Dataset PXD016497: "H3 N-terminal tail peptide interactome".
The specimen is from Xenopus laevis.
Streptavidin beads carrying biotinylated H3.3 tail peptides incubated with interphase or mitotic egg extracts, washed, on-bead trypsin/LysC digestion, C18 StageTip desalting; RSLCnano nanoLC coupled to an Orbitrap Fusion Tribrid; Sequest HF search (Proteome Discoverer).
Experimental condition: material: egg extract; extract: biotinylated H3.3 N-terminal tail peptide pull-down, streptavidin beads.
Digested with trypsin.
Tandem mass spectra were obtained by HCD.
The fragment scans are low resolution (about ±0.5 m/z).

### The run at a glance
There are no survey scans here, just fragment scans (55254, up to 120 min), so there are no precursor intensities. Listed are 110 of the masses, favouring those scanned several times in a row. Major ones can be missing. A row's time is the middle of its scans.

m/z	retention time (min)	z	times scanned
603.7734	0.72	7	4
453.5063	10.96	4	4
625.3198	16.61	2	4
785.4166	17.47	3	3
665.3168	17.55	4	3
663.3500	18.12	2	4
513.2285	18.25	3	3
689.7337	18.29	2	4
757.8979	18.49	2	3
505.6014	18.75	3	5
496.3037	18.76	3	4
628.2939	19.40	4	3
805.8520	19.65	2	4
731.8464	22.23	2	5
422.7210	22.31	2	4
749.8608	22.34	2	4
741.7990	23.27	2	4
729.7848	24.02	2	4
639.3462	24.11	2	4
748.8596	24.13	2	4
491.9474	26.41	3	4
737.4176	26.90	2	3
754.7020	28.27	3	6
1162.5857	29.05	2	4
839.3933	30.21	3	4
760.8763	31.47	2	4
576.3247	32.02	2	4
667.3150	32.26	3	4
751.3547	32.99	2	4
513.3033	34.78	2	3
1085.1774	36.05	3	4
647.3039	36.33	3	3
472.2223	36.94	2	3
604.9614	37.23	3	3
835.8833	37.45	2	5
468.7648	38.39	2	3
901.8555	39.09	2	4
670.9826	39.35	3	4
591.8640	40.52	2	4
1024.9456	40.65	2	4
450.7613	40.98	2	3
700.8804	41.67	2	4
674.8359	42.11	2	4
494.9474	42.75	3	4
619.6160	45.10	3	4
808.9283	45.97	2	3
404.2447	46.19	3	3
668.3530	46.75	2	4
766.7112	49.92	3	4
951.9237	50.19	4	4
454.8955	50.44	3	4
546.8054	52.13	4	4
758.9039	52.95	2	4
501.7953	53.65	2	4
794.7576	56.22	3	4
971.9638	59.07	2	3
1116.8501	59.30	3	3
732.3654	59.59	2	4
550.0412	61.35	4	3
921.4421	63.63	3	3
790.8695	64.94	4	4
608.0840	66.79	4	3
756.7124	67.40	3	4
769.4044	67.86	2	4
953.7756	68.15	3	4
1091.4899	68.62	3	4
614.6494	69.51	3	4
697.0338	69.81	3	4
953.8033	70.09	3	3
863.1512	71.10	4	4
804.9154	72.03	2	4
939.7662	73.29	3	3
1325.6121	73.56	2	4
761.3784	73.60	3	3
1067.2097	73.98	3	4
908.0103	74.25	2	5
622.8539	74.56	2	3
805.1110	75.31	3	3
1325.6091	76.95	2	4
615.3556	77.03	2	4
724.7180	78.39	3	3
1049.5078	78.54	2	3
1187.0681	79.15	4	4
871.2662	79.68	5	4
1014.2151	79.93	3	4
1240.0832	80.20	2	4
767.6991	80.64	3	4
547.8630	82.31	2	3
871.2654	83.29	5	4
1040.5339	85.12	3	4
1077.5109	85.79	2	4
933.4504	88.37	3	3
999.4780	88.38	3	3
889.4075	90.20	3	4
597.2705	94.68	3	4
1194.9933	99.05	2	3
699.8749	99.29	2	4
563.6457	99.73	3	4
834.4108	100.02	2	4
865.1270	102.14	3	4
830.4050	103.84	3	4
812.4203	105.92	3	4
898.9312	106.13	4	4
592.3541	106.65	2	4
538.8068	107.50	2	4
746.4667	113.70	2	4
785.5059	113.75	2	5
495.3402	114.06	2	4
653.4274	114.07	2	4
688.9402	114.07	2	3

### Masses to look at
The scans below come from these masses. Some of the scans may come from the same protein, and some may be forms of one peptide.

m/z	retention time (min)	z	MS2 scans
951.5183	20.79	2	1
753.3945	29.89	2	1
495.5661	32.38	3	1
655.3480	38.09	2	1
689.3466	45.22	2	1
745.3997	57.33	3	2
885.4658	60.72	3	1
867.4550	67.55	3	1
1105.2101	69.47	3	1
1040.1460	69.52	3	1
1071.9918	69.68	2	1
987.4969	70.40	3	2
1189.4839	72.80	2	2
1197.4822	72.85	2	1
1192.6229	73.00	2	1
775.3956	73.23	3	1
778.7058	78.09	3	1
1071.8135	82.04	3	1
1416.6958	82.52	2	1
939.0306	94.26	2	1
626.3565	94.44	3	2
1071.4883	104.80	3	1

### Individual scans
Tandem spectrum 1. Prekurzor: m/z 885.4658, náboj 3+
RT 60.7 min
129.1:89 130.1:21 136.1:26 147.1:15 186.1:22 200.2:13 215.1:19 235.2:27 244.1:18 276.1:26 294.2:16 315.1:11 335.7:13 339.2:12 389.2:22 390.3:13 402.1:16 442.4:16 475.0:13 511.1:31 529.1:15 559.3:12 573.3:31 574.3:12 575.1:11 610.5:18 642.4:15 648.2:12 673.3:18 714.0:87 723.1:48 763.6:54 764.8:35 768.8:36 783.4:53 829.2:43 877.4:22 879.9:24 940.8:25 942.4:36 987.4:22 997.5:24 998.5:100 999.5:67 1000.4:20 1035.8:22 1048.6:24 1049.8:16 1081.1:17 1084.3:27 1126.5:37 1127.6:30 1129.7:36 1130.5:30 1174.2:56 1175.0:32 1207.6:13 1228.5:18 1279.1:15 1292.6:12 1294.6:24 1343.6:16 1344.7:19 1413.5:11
Peaks accounted for:
147.1	y1 +K
276.1	y2 +E
389.2	y3 +L
559.3	y5 +AV
673.3	y6 +N
998.5	y9 +PEV
1129.7	y10 +M
1228.5	y11 +V
1343.6	y12 +D
136.1	b2²⁺ +NR
573.3	b5 +SNT
335.7	b6²⁺ +P
783.4	b7 +I
997.5	b9 +TL
1126.5	b10 +E
714.0	b13²⁺ +GKD
763.6	b14²⁺ +V
942.4	b17²⁺ +MPE
1048.6	b19²⁺ +VN
1084.3	b20²⁺ +A
723.1	b20³⁺
129.1	y1-H2O
829.2	b15²⁺ or y15²⁺
574.3	b5 isotope
999.5	y9 isotope
1127.6	b10 isotope
1130.5	y10 isotope
Possible sequences: {"NRSNTPITLEGKDVMPEVNAVLEK": "high, 99%"}
Source protein: Glucose-6-phosphate isomerase (gpi.L, A0A1L8GL32)

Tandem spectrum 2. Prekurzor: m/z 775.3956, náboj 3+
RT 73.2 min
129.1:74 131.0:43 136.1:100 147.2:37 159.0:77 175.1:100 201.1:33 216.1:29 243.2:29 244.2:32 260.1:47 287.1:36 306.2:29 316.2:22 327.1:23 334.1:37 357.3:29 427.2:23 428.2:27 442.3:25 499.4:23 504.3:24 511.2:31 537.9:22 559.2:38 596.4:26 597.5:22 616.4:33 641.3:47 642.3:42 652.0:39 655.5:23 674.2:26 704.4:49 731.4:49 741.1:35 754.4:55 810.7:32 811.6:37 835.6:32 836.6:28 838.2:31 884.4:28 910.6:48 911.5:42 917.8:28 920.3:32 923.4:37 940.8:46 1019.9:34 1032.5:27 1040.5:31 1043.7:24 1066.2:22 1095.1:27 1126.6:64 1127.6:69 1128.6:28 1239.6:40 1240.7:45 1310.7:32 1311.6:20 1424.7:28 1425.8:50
Peaks accounted for:
147.2	y1 +K
260.1	y2 +L
504.3	y4 +ED
641.3	y5 +H
754.4	y6 +L
910.6	y8 +GV
1126.6	y10 +SE
1239.6	y11 +I
1310.7	y12 +A
1424.7	y13 +N
884.4	y16²⁺ +ENV
940.8	y17²⁺ +L
1019.9	y19²⁺ +SA
159.0	b2 +SA
287.1	b3 +Q
129.1	y1-H2O
243.2	y2-NH3
428.2	b5-NH3
131.0	a2
357.3	y3-H2O or b4-NH3
427.2	b5-H2O or y7²⁺
1311.6	y12 isotope
Possible sequences: {"SAQSALENVNAISEGVLHEDLK": "high, 99%"}
Source protein: Nucleolar protein 56 (nop56.L, Q90W60)

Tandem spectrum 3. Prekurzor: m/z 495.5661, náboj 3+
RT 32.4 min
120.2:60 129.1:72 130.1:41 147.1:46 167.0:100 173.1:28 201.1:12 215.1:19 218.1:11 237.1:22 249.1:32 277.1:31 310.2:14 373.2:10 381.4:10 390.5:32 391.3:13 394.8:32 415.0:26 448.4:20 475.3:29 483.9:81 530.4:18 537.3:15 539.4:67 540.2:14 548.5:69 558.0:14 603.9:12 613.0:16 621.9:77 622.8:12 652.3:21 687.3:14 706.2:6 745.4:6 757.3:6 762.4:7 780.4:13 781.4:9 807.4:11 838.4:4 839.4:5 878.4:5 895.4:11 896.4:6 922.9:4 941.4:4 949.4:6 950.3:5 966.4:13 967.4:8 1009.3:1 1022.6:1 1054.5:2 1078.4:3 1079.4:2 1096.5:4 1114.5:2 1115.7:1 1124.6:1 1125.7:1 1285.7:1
Peaks accounted for:
147.1	y1 +K
381.4	y3 +FS
537.3	y4 +R
652.3	y5 +D
780.4	y6 +K
390.5	y6²⁺
895.4	y7 +D
448.4	y7²⁺
966.4	y8 +A
483.9	y8²⁺
548.5	y9²⁺ +E
621.9	y10²⁺ +F
415.0	y10³⁺
687.3	y11²⁺ +M
129.1	y1-H2O
762.4	y6-H2O
878.4	y7-NH3
949.4	y8-NH3
1078.4	y9-NH3
539.4	y9-H2O²⁺
613.0	y10-H2O²⁺
373.2	b3-NH3
215.1	a2
120.2	immonium F
896.4	y7 isotope
950.3	y8-NH3 isotope
967.4	y8 isotope
1079.4	y9-NH3 isotope
Possible sequences: {"(pyro)-QMFEADKDRFSK": "high, 99%"}
Source protein: Glucose-6-phosphate isomerase (gpi.L, A0A1L8GL32)

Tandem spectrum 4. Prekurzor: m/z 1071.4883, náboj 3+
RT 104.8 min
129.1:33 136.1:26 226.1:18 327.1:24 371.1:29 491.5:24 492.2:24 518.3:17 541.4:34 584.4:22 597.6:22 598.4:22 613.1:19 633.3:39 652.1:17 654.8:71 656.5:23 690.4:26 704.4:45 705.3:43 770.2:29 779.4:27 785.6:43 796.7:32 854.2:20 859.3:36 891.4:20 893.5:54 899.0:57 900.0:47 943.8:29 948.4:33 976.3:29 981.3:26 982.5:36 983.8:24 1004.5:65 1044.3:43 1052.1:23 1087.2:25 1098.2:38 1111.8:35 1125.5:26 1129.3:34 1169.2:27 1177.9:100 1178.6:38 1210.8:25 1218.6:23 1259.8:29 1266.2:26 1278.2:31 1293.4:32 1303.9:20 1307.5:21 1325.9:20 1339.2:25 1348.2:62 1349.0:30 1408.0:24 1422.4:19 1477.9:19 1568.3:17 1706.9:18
Peaks accounted for:
371.1	y4
518.3	y5 +F
859.3	y8 +PED
982.5	b8
492.2	b8²⁺
541.4	b9²⁺ +V
654.8	b11²⁺ +IN
704.4	b12²⁺ +V
796.7	b14²⁺ +LA
1706.9	b15 +D
854.2	b15²⁺
1177.9	b21²⁺
785.6	b21³⁺
1348.2	b24²⁺ +PED
948.4	b25³⁺ +F
1004.5	b27³⁺ +PA
1339.2	b24-H2O²⁺
129.1	a1
633.3	y6 or b5
Possible sequences: {"REEAFPHDVINVLADAPNPDDPEDFPALA + a calcium ion in place of two protons (+37.947 Da) (site open)": "low, 40%"}
Source protein: Intracellular hyaluronan-binding protein 4.S (habp4.S, Q6NRY1), if the peptide is right

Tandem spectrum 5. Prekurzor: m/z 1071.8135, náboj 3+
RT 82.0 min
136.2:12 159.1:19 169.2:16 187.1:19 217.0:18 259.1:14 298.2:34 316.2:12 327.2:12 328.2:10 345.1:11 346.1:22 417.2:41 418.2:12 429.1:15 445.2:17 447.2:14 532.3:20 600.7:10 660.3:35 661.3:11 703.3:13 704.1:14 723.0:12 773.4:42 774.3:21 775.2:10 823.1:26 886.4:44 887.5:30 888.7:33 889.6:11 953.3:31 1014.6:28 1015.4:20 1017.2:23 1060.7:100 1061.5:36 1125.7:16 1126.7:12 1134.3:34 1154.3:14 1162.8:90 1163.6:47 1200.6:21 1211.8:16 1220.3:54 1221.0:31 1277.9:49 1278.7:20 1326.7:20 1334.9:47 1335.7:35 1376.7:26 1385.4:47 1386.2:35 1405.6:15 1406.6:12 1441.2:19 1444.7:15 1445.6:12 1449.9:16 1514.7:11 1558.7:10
Peaks accounted for:
417.2	y3 +QNR
532.3	y4 +D
773.4	y6 +LQ
886.4	y7 +L
1014.6	y8 +K
1200.6	y9 +W
1444.7	y11 +DE
723.0	y11²⁺
823.1	y13²⁺ +SL
888.7	y14²⁺ +M
953.3	y15²⁺ +E
1017.2	y16²⁺ +Q
1060.7	y17²⁺ +S
1134.3	y18²⁺ +F
1162.8	y19²⁺ +G
1220.3	y20²⁺ +D
1334.9	y22²⁺ +ND
1385.4	y23²⁺ +T
1449.9	y24²⁺ +E
187.1	b2 +VS
316.2	b3 +E
445.2	b4 +E
1221.0	b21²⁺
169.2	b2-H2O
298.2	b3-H2O
660.3	y5 or b6
1277.9	y21²⁺ or b22²⁺
159.1	immonium W
418.2	y3 isotope
774.3	y6 isotope
887.5	y7 isotope
1445.6	y11 isotope
Possible sequences: {"VSEETNDDGFSQEMSLDEWKLLQDQNR": "high, 99%"}
Source protein: Intracellular hyaluronan-binding protein 4.S (habp4.S, Q6NRY1)

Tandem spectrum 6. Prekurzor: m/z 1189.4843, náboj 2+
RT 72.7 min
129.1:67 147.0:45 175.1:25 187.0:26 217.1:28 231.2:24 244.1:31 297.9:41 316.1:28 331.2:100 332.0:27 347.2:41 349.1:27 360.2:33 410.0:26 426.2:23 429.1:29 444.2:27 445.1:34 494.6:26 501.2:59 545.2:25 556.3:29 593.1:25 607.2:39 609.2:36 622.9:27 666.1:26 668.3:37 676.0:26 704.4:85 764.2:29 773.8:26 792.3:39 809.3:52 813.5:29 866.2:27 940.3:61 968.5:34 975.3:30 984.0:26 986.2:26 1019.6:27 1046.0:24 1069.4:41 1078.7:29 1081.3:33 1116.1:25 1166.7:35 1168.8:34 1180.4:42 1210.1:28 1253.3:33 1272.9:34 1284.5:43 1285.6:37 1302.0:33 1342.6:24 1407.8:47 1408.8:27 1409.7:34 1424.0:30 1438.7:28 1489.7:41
Compared with scan 5, this peptide measures about 835.46 Da lighter. Recurring here: that scan's b2, b3 and b4. Moved by the same mass: scan 5's y11 to 609.2 (y4 here).
Peaks accounted for:
147.0	y1 +K
609.2	y4 +DEW(diox)
809.3	y6 +SL
940.3	y7 +M
1069.4	y8 +E
1284.5	y10 +SQ
187.0	b2 +VS
316.1	b3 +E
445.1	b4 +E
129.1	y1-H2O
347.2	y2-H2O
792.3	y6-NH3
1180.4	p-H2O²⁺
1285.6	y10 isotope
Possible sequences: {"VSEETNDDGFSQEMSLDEW(diox)K": "fairly high, 90%"}
Source protein: Intracellular hyaluronan-binding protein 4.S (habp4.S, Q6NRY1)

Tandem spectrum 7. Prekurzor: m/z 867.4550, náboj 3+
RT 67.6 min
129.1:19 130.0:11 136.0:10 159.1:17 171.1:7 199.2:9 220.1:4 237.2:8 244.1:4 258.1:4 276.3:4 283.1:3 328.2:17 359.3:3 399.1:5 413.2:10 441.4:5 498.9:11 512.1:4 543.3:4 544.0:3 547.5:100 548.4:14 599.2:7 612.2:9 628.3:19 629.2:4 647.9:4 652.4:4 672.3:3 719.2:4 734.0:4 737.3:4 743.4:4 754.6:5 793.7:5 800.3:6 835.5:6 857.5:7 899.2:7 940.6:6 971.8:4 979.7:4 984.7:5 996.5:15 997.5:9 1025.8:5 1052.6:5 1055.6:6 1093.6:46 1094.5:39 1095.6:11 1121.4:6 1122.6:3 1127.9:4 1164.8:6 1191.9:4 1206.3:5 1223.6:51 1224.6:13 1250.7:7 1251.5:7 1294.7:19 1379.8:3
Peaks accounted for:
359.3	y3 +LAR
672.3	y6 +NQA
800.3	y7 +Q
996.5	y9 +PV
498.9	y9²⁺
1093.6	y10 +P
547.5	y10²⁺
244.1	b2 +KD
543.3	b5 +VSI
857.5	b8 +NTV
1250.7	b11 +TYE
413.2	y4-NH3 or b4-NH3
136.0	immonium Y
159.1	immonium W
997.5	y9 isotope
1094.5	y10 isotope
1251.5	b11 isotope
Possible sequences: {"KDVSINTVTYEWAPPVQNQALAR": "high, 99%"}
Source protein: Testin (tes, Q7ZXE9)

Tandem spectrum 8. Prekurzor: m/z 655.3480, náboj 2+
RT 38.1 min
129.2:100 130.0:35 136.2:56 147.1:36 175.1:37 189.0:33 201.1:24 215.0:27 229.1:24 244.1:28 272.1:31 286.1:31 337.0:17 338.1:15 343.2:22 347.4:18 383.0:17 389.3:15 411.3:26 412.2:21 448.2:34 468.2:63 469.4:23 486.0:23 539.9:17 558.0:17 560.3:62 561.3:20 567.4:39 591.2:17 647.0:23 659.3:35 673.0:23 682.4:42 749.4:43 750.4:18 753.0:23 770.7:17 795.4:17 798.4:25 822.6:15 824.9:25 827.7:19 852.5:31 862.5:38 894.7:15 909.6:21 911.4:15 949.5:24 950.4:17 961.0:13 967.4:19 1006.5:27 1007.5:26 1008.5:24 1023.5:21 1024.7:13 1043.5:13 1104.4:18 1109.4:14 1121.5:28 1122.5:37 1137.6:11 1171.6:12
Peaks accounted for:
147.1	y1 +K
448.2	y4 +TTV
749.4	y7 +STL
862.5	y8 +L
949.5	y9 +S
1006.5	y10 +G
1121.5	y11 +N(deam)
189.0	b2 +ST
129.2	y1-H2O
229.1	y2-NH3
286.1	b3-H2O
750.4	y7 isotope
950.4	y9 isotope
Possible sequences: {"STN(deam)GSLSTLTTVK": "high, 98%"}
Source protein: Testin (tes, Q7ZXE9)

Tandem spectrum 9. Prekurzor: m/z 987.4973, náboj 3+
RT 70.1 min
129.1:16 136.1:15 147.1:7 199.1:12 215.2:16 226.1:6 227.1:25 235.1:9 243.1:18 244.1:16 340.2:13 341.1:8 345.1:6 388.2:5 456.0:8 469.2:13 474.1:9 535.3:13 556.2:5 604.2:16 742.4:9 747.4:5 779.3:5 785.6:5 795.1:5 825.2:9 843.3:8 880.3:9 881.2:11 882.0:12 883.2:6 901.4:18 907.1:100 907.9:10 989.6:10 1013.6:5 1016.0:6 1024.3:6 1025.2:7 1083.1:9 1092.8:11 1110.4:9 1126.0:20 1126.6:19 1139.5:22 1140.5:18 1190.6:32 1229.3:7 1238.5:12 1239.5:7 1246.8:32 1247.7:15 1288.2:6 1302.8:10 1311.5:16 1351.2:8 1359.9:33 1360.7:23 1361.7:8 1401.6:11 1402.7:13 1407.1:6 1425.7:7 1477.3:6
Peaks accounted for:
147.1	y1 +K
388.2	y3 +IK
535.3	y4 +F
882.0	y16²⁺
1024.3	y19²⁺ +ATI
1126.0	y21²⁺ +SD
1190.6	y22²⁺ +E
1246.8	y23²⁺ +L
1311.5	y24²⁺ +E
1359.9	y25²⁺ +P
243.1	b2 +IE
340.2	b3 +P
469.2	b4 +E
235.1	b4²⁺
129.1	y1-H2O
215.2	a2
907.1	b17²⁺ or y25³⁺
Possible sequences: {"IEPELESDATITSHDSSTNGLIDFIKK": "fairly high, 90%"}
Source protein: Glucose-6-phosphate isomerase (gpi.L, A0A1L8GL32)

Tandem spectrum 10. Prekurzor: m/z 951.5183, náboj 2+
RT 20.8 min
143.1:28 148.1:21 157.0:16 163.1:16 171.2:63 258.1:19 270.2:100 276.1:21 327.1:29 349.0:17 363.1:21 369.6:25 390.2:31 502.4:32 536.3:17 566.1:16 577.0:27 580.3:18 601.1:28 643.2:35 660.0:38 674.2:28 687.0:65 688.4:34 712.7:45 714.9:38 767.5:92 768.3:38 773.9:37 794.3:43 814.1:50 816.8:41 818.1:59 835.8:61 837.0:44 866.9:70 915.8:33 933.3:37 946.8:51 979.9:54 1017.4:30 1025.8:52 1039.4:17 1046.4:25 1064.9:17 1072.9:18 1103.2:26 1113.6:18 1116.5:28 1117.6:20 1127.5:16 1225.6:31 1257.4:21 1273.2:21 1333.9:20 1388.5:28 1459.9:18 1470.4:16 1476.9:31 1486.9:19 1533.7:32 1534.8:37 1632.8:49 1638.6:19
Peaks accounted for:
1017.4	y9
1116.5	y10 +V
1476.9	y14
1533.7	y15 +G
767.5	y15²⁺
1632.8	y16 +V
816.8	y16²⁺
866.9	y17²⁺ +V
171.2	b2 +AV
270.2	b3 +V
258.1	y2-NH3
143.1	a2
1117.6	y10 isotope
1534.8	y15 isotope
Possible sequences: {"AVVVGGSTDVKVTQQTGQK": "fairly high, 90%"}
Source protein: Intracellular hyaluronan-binding protein 4.S (habp4.S, Q6NRY1)

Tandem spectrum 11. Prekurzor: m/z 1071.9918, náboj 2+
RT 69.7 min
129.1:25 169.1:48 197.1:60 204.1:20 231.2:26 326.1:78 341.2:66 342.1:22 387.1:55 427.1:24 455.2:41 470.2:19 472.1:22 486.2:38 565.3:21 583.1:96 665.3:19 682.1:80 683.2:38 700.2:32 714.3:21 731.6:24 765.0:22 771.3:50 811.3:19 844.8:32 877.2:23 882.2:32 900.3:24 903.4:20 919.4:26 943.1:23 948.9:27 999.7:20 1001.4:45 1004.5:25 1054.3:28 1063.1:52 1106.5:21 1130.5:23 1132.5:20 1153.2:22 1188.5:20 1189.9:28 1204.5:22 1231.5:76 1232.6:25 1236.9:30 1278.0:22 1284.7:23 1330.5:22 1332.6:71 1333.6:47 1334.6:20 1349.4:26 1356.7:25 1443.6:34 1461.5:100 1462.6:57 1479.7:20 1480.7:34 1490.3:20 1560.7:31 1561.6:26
Peaks accounted for:
204.1	y2 +GK
341.2	y3 +H
470.2	y4 +E
700.2	y6 +TE
771.3	y7 +A
900.3	y8 +E
1001.4	y9 +T
1130.5	y10 +E
1231.5	y11 +T
1332.6	y12 +T
1461.5	y13 +E
731.6	y13²⁺
1560.7	y14 +V
844.8	y15²⁺ +Q
197.1	b2 +PV
326.1	b3 +E
455.2	b4 +E
583.1	b5 +Q
682.1	b6 +V
811.3	b7 +E
1443.6	b13
129.1	y1-H2O
565.3	b5-H2O
665.3	b6-NH3
169.1	a2
427.1	a4
1063.1	p-H2O²⁺
683.2	b6 isotope
1232.6	y11 isotope
1333.6	y12 isotope
1462.6	y13 isotope
1561.6	y14 isotope
Possible sequences: {"PVEEQVETTETEATEEHGK": "high, 99%"}
Source protein: Intracellular hyaluronan-binding protein 4.S (habp4.S, Q6NRY1)

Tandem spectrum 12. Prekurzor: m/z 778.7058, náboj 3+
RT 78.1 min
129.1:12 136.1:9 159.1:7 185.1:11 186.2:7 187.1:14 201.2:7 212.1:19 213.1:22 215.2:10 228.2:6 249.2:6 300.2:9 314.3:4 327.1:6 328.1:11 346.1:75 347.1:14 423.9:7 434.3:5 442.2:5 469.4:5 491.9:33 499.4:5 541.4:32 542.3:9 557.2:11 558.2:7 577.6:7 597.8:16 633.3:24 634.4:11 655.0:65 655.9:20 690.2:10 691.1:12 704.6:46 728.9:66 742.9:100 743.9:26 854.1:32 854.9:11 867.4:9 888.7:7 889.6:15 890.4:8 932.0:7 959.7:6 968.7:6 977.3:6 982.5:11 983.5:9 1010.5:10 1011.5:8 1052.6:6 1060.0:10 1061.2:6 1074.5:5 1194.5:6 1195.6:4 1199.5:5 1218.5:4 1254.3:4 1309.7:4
Peaks accounted for:
249.2	y2 +DD
346.1	y3 +P
557.2	y5 +PN
633.3	b5
867.4	b7 +PH
434.3	b7²⁺
982.5	b8 +D
491.9	b8²⁺
541.4	b9²⁺ +V
1194.5	b10 +I
597.8	b10²⁺
655.0	b11²⁺ +N
704.6	b12²⁺ +V
854.1	b15²⁺ +LAD
889.6	b16²⁺ +A
328.1	y3-H2O
129.1	a1
634.4	b5 isotope
983.5	b8 isotope
1195.6	b10 isotope
Possible sequences: {"REEAFPHDVINVLADAPNPDD": "high, 99%"}
Source protein: Intracellular hyaluronan-binding protein 4.S (habp4.S, Q6NRY1)

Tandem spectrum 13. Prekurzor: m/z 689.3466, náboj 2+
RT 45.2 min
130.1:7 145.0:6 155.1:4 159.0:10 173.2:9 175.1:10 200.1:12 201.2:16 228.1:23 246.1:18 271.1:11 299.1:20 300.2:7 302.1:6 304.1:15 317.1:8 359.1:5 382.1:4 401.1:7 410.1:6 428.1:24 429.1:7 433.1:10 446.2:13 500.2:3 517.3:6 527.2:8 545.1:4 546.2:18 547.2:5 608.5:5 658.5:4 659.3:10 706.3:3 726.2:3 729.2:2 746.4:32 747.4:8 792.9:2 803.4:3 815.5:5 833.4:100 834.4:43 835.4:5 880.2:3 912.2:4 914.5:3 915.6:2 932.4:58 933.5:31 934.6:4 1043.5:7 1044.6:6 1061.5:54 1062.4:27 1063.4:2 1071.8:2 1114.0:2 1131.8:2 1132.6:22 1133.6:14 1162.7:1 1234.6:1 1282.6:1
Peaks accounted for:
175.1	y1 +R
304.1	y2 +E
433.1	y3 +E
546.2	y4 +L
659.3	y5 +I
746.4	y6 +S
833.4	y7 +S
932.4	y8 +V
1061.5	y9 +E
1132.6	y10 +A
145.0	b2 +SG
246.1	b3 +T
317.1	b4 +A
446.2	b5 +E
545.1	b6 +V
914.5	y8-H2O
1043.5	y9-H2O
228.1	b3-H2O
299.1	b4-H2O
428.1	b5-H2O
527.2	b6-H2O
547.2	y4 isotope
747.4	y6 isotope
834.4	y7 isotope
915.6	y8-H2O isotope
933.5	y8 isotope
1062.4	y9 isotope
1133.6	y10 isotope
Possible sequences: {"SGTAEVSSILEER": "high, 99%"}
Source protein: ATP synthase F(1) complex subunit alpha, mitochondrial (atp5f1a, P08428)

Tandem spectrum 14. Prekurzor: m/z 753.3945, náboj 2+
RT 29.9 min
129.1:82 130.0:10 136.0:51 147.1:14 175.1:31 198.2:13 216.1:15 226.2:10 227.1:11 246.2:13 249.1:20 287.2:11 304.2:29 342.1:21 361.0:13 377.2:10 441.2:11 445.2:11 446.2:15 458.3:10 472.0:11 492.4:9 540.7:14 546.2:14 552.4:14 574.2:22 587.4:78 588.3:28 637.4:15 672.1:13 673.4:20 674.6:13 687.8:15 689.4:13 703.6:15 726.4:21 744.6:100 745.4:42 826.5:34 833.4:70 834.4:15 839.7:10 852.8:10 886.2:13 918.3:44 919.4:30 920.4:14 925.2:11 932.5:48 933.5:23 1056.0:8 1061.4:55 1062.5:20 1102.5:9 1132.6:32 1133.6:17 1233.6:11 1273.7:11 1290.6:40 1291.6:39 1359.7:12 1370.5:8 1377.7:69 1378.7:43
Against scan 13, this peptide measures about 128.10 Da heavier. Shared peaks include that scan's y1, y2, y4, y7, y8, y9 and y10. Moved by the same mass: scan 13's b4 to 445.2 (b5 here), b5 to 574.2 (b6 here), b6 to 673.4 (b7 here).
Peaks accounted for:
175.1	y1 +R
304.2	y2 +E
546.2	y4 +LE
833.4	y7 +SSI
932.5	y8 +V
1061.4	y9 +E
1132.6	y10 +A
1233.6	y11 +T
1290.6	y12 +G
1377.7	y13 +S
689.4	y13²⁺
216.1	b2 +KS
445.2	b5 +GTA
574.2	b6 +E
673.4	b7 +V
287.2	y2-NH3
1359.7	y13-H2O
198.2	b2-H2O
744.6	p-H2O²⁺
834.4	y7 isotope
933.5	y8 isotope
1062.5	y9 isotope
1133.6	y10 isotope
1291.6	y12 isotope
1378.7	y13 isotope
Possible sequences: {"KSGTAEVSSILEER": "high, 99%"}
Source protein: ATP synthase F(1) complex subunit alpha, mitochondrial (atp5f1a, P08428)

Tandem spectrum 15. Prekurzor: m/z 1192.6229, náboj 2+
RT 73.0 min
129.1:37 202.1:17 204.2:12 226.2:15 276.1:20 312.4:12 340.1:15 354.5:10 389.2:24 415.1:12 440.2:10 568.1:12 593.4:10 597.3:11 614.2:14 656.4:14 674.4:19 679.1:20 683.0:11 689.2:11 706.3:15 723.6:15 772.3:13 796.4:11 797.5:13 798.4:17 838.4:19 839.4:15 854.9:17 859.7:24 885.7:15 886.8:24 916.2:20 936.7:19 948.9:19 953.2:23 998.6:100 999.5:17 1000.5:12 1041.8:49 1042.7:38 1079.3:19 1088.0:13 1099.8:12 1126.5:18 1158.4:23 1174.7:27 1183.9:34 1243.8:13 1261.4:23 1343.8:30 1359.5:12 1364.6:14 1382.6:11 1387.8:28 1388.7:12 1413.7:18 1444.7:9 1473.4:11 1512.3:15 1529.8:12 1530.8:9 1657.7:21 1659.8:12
Against scan 1, this peptide measures about 270.14 Da lighter. The peaks in common include that scan's y2, y3, y9 and y12.
Peaks accounted for:
276.1	y2 +EK
389.2	y3 +L
772.3	y7
998.6	y9 +PE
1343.8	y12 +DVM
1657.7	y15 +EGK
936.7	y17²⁺ +TL
202.1	b2 +SN
614.2	b6
129.1	y1-H2O
656.4	y6-NH3
597.3	b6-NH3
838.4	b8-H2O
1041.8	y19²⁺ or b10
1183.9	p-H2O²⁺
999.5	y9 isotope
Possible sequences: {"SNTPITLEGKDVMPEVNAVLEK": "fairly high, 90%"}
Source protein: Glucose-6-phosphate isomerase (gpi.L, A0A1L8GL32)

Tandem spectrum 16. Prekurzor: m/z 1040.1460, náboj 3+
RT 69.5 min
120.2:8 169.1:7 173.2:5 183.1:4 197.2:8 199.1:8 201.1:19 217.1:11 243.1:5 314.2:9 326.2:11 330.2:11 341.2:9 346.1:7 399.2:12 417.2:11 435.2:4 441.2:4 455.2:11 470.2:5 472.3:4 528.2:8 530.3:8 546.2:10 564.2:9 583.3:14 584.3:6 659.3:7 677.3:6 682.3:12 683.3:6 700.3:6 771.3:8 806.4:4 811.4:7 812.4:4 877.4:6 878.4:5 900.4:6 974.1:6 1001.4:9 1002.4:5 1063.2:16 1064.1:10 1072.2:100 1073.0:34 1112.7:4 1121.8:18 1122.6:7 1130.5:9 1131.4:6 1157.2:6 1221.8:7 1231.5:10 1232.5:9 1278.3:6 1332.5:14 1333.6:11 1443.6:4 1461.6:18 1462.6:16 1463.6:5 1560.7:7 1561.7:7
Relative to scan 11, the neutral mass is about 975.45 Da heavier. Shared peaks include scan 11's y7, y8, y9, y10, y11, y12, y13 and y14.
Peaks accounted for:
341.2	y3 +HGK
470.2	y4 +E
700.3	y6 +TE
771.3	y7 +A
900.4	y8 +E
1001.4	y9 +T
1130.5	y10 +E
1231.5	y11 +T
1332.5	y12 +T
1461.6	y13 +E
1560.7	y14 +V
974.1	y17²⁺ +EEQ
1072.2	y19²⁺ +PV
1121.8	y20²⁺ +V
1157.2	y21²⁺ +A
1221.8	y22²⁺ +E
1278.3	y23²⁺ +I
201.1	b2 +EA
435.2	b4 +FS
564.2	b5 +E
677.3	b6 +I
806.4	b7 +E
877.4	b8 +A
682.3	y6-H2O
1443.6	y13-H2O
183.1	b2-H2O
330.2	b3-H2O
417.2	b4-H2O
546.2	b5-H2O
659.3	b6-H2O
173.2	a2
120.2	immonium F
1002.4	y9 isotope
1131.4	y10 isotope
1232.5	y11 isotope
1333.6	y12 isotope
1462.6	y13 isotope
1561.7	y14 isotope
Possible sequences: {"EAFSEIEAVPVEEQVETTETEATEEHGK": "high, 99%"}
Source protein: Intracellular hyaluronan-binding protein 4.S (habp4.S, Q6NRY1)

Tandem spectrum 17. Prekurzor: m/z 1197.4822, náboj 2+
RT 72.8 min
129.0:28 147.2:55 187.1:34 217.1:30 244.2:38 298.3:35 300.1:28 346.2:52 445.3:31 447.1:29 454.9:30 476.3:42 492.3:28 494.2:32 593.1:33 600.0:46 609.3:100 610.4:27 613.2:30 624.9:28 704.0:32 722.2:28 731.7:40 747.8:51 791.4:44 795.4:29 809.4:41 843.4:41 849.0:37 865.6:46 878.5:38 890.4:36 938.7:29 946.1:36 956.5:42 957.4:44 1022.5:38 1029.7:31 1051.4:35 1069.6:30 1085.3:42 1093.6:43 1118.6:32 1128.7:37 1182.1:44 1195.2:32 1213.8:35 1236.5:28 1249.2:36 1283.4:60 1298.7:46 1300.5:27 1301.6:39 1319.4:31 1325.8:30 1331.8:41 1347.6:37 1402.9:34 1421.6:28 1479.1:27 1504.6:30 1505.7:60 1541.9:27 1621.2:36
Compared with scan 6, the neutral mass is about 16.00 Da heavier. Shared peaks include scan 6's b2, b4, y1, y4 and y6. Shifted by that mass: that scan's y7 to 956.5, y10 to 1300.5.
Peaks accounted for:
147.2	y1 +K
494.2	y3 +EW(diox)
609.3	y4 +D
722.2	y5 +L
809.4	y6 +S
956.5	y7 +M(ox)
1300.5	y10 +SQE
1504.6	y12 +GF
187.1	b2 +VS
445.3	b4 +EE
890.4	b8
129.0	y1-H2O
298.3	b3-H2O
1421.6	b13-NH3
610.4	y4 isotope
Possible sequences: {"VSEETNDDGFSQEM(ox)SLDEW(diox)K": "fairly high, 90%"}
Source protein: Intracellular hyaluronan-binding protein 4.S (habp4.S, Q6NRY1)

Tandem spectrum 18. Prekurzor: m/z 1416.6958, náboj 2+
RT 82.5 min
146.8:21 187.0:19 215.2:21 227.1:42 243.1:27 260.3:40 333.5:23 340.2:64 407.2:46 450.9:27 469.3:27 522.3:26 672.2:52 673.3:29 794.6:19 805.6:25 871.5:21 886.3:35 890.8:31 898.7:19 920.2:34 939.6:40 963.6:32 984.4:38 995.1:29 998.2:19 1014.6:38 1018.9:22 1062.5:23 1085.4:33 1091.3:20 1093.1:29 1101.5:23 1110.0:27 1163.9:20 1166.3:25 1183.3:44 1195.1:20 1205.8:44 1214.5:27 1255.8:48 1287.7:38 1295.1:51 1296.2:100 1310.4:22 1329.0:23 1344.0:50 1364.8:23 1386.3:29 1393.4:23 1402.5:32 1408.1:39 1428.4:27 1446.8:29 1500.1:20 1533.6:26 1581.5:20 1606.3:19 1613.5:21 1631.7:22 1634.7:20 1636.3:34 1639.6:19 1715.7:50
Relative to scan 9, the neutral mass is about 128.09 Da lighter. Shared peaks include that scan's b3 and b4. Moved by the same mass: that scan's y3 to 260.3 (y2 here), y4 to 407.2 (y3 here).
Peaks accounted for:
260.3	y2 +IK
407.2	y3 +F
522.3	y4 +D
1446.8	y13
1533.6	y14 +S
1634.7	y15 +T
340.2	b3 +IEP
469.3	b4 +E
984.4	b9
1085.4	b10 +T
1014.6	b19²⁺
215.2	a2
243.1	b2 or y2-NH3
Possible sequences: {"IEPELESDATITSHDSSTNGLIDFIK": "high, 99%"}
Source protein: Glucose-6-phosphate isomerase (gpi.L, A0A1L8GL32)

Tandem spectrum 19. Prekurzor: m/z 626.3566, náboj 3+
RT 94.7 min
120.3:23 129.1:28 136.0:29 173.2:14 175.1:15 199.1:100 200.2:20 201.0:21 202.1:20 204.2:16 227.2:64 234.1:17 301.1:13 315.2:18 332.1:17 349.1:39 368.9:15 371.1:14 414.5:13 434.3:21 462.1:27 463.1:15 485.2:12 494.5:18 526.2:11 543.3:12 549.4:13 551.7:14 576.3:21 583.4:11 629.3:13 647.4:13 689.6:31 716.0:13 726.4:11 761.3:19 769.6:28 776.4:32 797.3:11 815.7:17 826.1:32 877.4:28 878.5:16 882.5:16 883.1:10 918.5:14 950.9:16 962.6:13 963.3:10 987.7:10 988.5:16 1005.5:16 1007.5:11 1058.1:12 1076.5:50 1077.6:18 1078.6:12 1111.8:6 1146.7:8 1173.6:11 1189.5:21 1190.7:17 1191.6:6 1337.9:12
Peaks accounted for:
204.2	y2 +GK
332.1	y3 +K
576.3	y5 +LM
647.4	y6 +A
776.4	y7 +E
877.4	y8 +T
1005.5	y9 +Q
1076.5	y10 +A
1189.5	y11 +L
726.4	y13²⁺ +NF
769.6	y14²⁺ +S
826.1	y15²⁺ +L
882.5	y16²⁺ +L
227.2	b2 +IL
129.1	y1-H2O
315.2	y3-NH3
629.3	y6-H2O
988.5	y9-NH3
199.1	a2
878.5	y8 isotope
1077.6	y10 isotope
1190.7	y11 isotope
Possible sequences: {"ILLSNFLAQTEALMKGK": "high, 99%"}
Source protein: Glucose-6-phosphate isomerase (gpi.L, A0A1L8GL32)

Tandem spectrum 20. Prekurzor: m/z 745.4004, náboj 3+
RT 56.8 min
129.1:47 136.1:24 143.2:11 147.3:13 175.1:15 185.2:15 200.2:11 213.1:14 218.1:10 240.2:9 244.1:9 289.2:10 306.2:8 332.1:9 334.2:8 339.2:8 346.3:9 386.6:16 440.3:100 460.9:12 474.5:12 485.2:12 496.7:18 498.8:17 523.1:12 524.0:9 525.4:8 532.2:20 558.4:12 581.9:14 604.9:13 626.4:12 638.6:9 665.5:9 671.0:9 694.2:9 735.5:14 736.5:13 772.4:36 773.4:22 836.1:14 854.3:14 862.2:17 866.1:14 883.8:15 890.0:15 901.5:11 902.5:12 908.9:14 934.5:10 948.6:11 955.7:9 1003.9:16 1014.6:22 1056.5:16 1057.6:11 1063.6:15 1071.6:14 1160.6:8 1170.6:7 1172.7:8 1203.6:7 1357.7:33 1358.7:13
Peaks accounted for:
147.3	y1 +K
218.1	y2 +A
772.4	y7
901.5	y8 +E
1014.6	y9 +L
1071.6	y10 +G
1170.6	y11 +V
1003.9	y19²⁺
1063.6	b10
532.2	b10²⁺
581.9	b11²⁺ +V
129.1	y1-H2O
339.2	b3-NH3
440.3	b4-NH3
200.2	a2 or y2-H2O
773.4	y7 isotope
Possible sequences: {"QVQTDHIVAAVGLEPNTELAK as its M+1 isotope": "high, 98%"}
Source protein: Apoptosis-inducing factor 1, mitochondrial (aifm1.L, A0A1L8F6P6)

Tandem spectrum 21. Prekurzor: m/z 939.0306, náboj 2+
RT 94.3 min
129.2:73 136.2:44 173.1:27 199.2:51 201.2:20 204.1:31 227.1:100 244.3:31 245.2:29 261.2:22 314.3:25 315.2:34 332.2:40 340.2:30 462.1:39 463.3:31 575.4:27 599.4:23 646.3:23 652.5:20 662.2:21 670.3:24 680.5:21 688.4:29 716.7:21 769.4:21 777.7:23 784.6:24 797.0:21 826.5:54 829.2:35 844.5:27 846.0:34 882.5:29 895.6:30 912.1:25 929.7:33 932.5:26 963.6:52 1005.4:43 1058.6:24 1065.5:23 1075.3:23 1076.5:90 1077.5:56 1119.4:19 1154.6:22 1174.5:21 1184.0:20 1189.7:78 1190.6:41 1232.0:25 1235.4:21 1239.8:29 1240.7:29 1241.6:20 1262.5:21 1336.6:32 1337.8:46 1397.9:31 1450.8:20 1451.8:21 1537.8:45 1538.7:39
The same neutral mass as scan 19, at another charge and at about the same time. Shared peaks include scan 19's b2, y2, y3, y9, y10, y11, y14²⁺ and y16²⁺.
Peaks accounted for:
204.1	y2 +GK
332.2	y3 +K
1005.4	y9
1076.5	y10 +A
1189.7	y11 +L
1336.6	y12 +F
1450.8	y13 +N
1537.8	y14 +S
769.4	y14²⁺
882.5	y16²⁺ +LL
227.1	b2 +IL
340.2	b3 +L
688.4	b6 +SNF
314.3	y3-H2O
1058.6	y10-H2O
670.3	b6-H2O
199.2	a2
844.5	a8
929.7	p-H2O²⁺
1077.5	y10 isotope
1190.6	y11 isotope
1451.8	y13 isotope
1538.7	y14 isotope
Possible sequences: {"ILLSNFLAQTEALMKGK": "high, 99%"}
Source protein: Glucose-6-phosphate isomerase (gpi.L, A0A1L8GL32)

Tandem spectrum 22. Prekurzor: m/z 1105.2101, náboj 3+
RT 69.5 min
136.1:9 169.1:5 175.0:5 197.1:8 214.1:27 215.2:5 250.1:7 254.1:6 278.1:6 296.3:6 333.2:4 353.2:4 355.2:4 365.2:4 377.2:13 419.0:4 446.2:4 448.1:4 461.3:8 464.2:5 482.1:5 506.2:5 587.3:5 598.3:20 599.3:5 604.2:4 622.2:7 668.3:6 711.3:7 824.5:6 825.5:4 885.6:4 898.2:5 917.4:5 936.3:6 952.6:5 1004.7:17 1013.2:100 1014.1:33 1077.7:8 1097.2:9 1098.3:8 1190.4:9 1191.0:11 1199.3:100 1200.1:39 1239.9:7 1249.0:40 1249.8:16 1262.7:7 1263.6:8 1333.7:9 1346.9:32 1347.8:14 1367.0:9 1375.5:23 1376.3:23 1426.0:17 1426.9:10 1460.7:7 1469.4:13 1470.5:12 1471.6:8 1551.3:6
Peaks accounted for:
175.0	y1 +R
333.2	y3 +GT
461.3	y4 +Q
598.3	y5 +H
711.3	y6 +I
824.5	y7 +L
952.6	y8 +Q
1262.7	y10 +FY
1333.7	y11 +A
885.6	y15²⁺
1013.2	y18²⁺ +PGT
1077.7	y19²⁺ +E
1199.3	y21²⁺ +WG
1249.0	y22²⁺ +V
1346.9	y24²⁺ +PV
1375.5	y25²⁺ +G
1426.0	y26²⁺ +T
1469.4	y27²⁺ +S
214.1	b2 +VN
377.2	b3 +Y
464.2	b4 +S
622.2	b6 +TG
917.4	b9 +PVV
1097.2	y20-H2O²⁺
197.1	b2-NH3
446.2	b4-H2O
604.2	b6-H2O
1190.4	y21-H2O²⁺ or y21-NH3²⁺
136.1	immonium Y
599.3	y5 isotope
825.5	y7 isotope
Possible sequences: {"VNYSTGPVVWGEPGTNGQHAFYQLIHQGTR": "high, 99%"}
Source protein: Glucose-6-phosphate isomerase (gpi.L, A0A1L8GL32)

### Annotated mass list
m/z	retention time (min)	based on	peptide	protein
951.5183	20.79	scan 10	AVVVGGSTDVKVTQQTGQK	habp4.S
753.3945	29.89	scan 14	KSGTAEVSSILEER	atp5f1a
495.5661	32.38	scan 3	(pyro)-QMFEADKDRFSK	gpi.L
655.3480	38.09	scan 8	STN(deam)GSLSTLTTVK	tes
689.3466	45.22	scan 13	SGTAEVSSILEER	atp5f1a
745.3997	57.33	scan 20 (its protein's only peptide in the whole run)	QVQTDHIVAAVGLEPNTELAK as its M+1 isotope	aifm1.L (rests on one peptide)
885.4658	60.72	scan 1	NRSNTPITLEGKDVMPEVNAVLEK	gpi.L
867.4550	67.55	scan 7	KDVSINTVTYEWAPPVQNQALAR	tes
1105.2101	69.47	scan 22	VNYSTGPVVWGEPGTNGQHAFYQLIHQGTR	gpi.L
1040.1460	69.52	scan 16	EAFSEIEAVPVEEQVETTETEATEEHGK	habp4.S
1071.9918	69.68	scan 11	PVEEQVETTETEATEEHGK	habp4.S
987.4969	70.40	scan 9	IEPELESDATITSHDSSTNGLIDFIKK	gpi.L
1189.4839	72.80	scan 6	VSEETNDDGFSQEMSLDEW(diox)K	habp4.S
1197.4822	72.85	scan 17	VSEETNDDGFSQEM(ox)SLDEW(diox)K	habp4.S
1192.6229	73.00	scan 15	SNTPITLEGKDVMPEVNAVLEK	gpi.L
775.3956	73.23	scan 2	SAQSALENVNAISEGVLHEDLK	nop56.L
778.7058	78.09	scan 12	REEAFPHDVINVLADAPNPDD	habp4.S
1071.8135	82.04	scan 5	VSEETNDDGFSQEMSLDEWKLLQDQNR	habp4.S
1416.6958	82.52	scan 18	IEPELESDATITSHDSSTNGLIDFIK	gpi.L
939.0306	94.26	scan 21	ILLSNFLAQTEALMKGK	gpi.L
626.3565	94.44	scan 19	ILLSNFLAQTEALMKGK	gpi.L
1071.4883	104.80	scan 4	REEAFPHDVINVLADAPNPDDPEDFPALA and a calcium ion in place of two protons (+37.947 Da), position not fixed by the fragments (only a guess)	habp4.S, if the peptide is right

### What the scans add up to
- Scans 1, 3, 9, 15, 18, 19, 21 and 22: 7 peptides of Glucose-6-phosphate isomerase (gpi.L, A0A1L8GL32). These scans cover residues 27-38, 104-127, 370-399, 423-439 and 524-550 of its 553 residues.
- Scans 5, 6, 10, 11, 12, 16 and 17: 6 peptides of Intracellular hyaluronan-binding protein 4.S (habp4.S, Q6NRY1). These scans cover residues 81-99, 220-274 and 351-371 of its 379 residues. Scan 4 may belong here too.
- Scans 7 and 8: 2 peptides of Testin (tes, Q7ZXE9). These scans cover residues 102-124 and 208-220 of its 422 residues.
- Scans 13 and 14: 2 peptides of ATP synthase F(1) complex subunit alpha, mitochondrial (atp5f1a, P08428). These scans cover residues 46-59 of its 545 residues.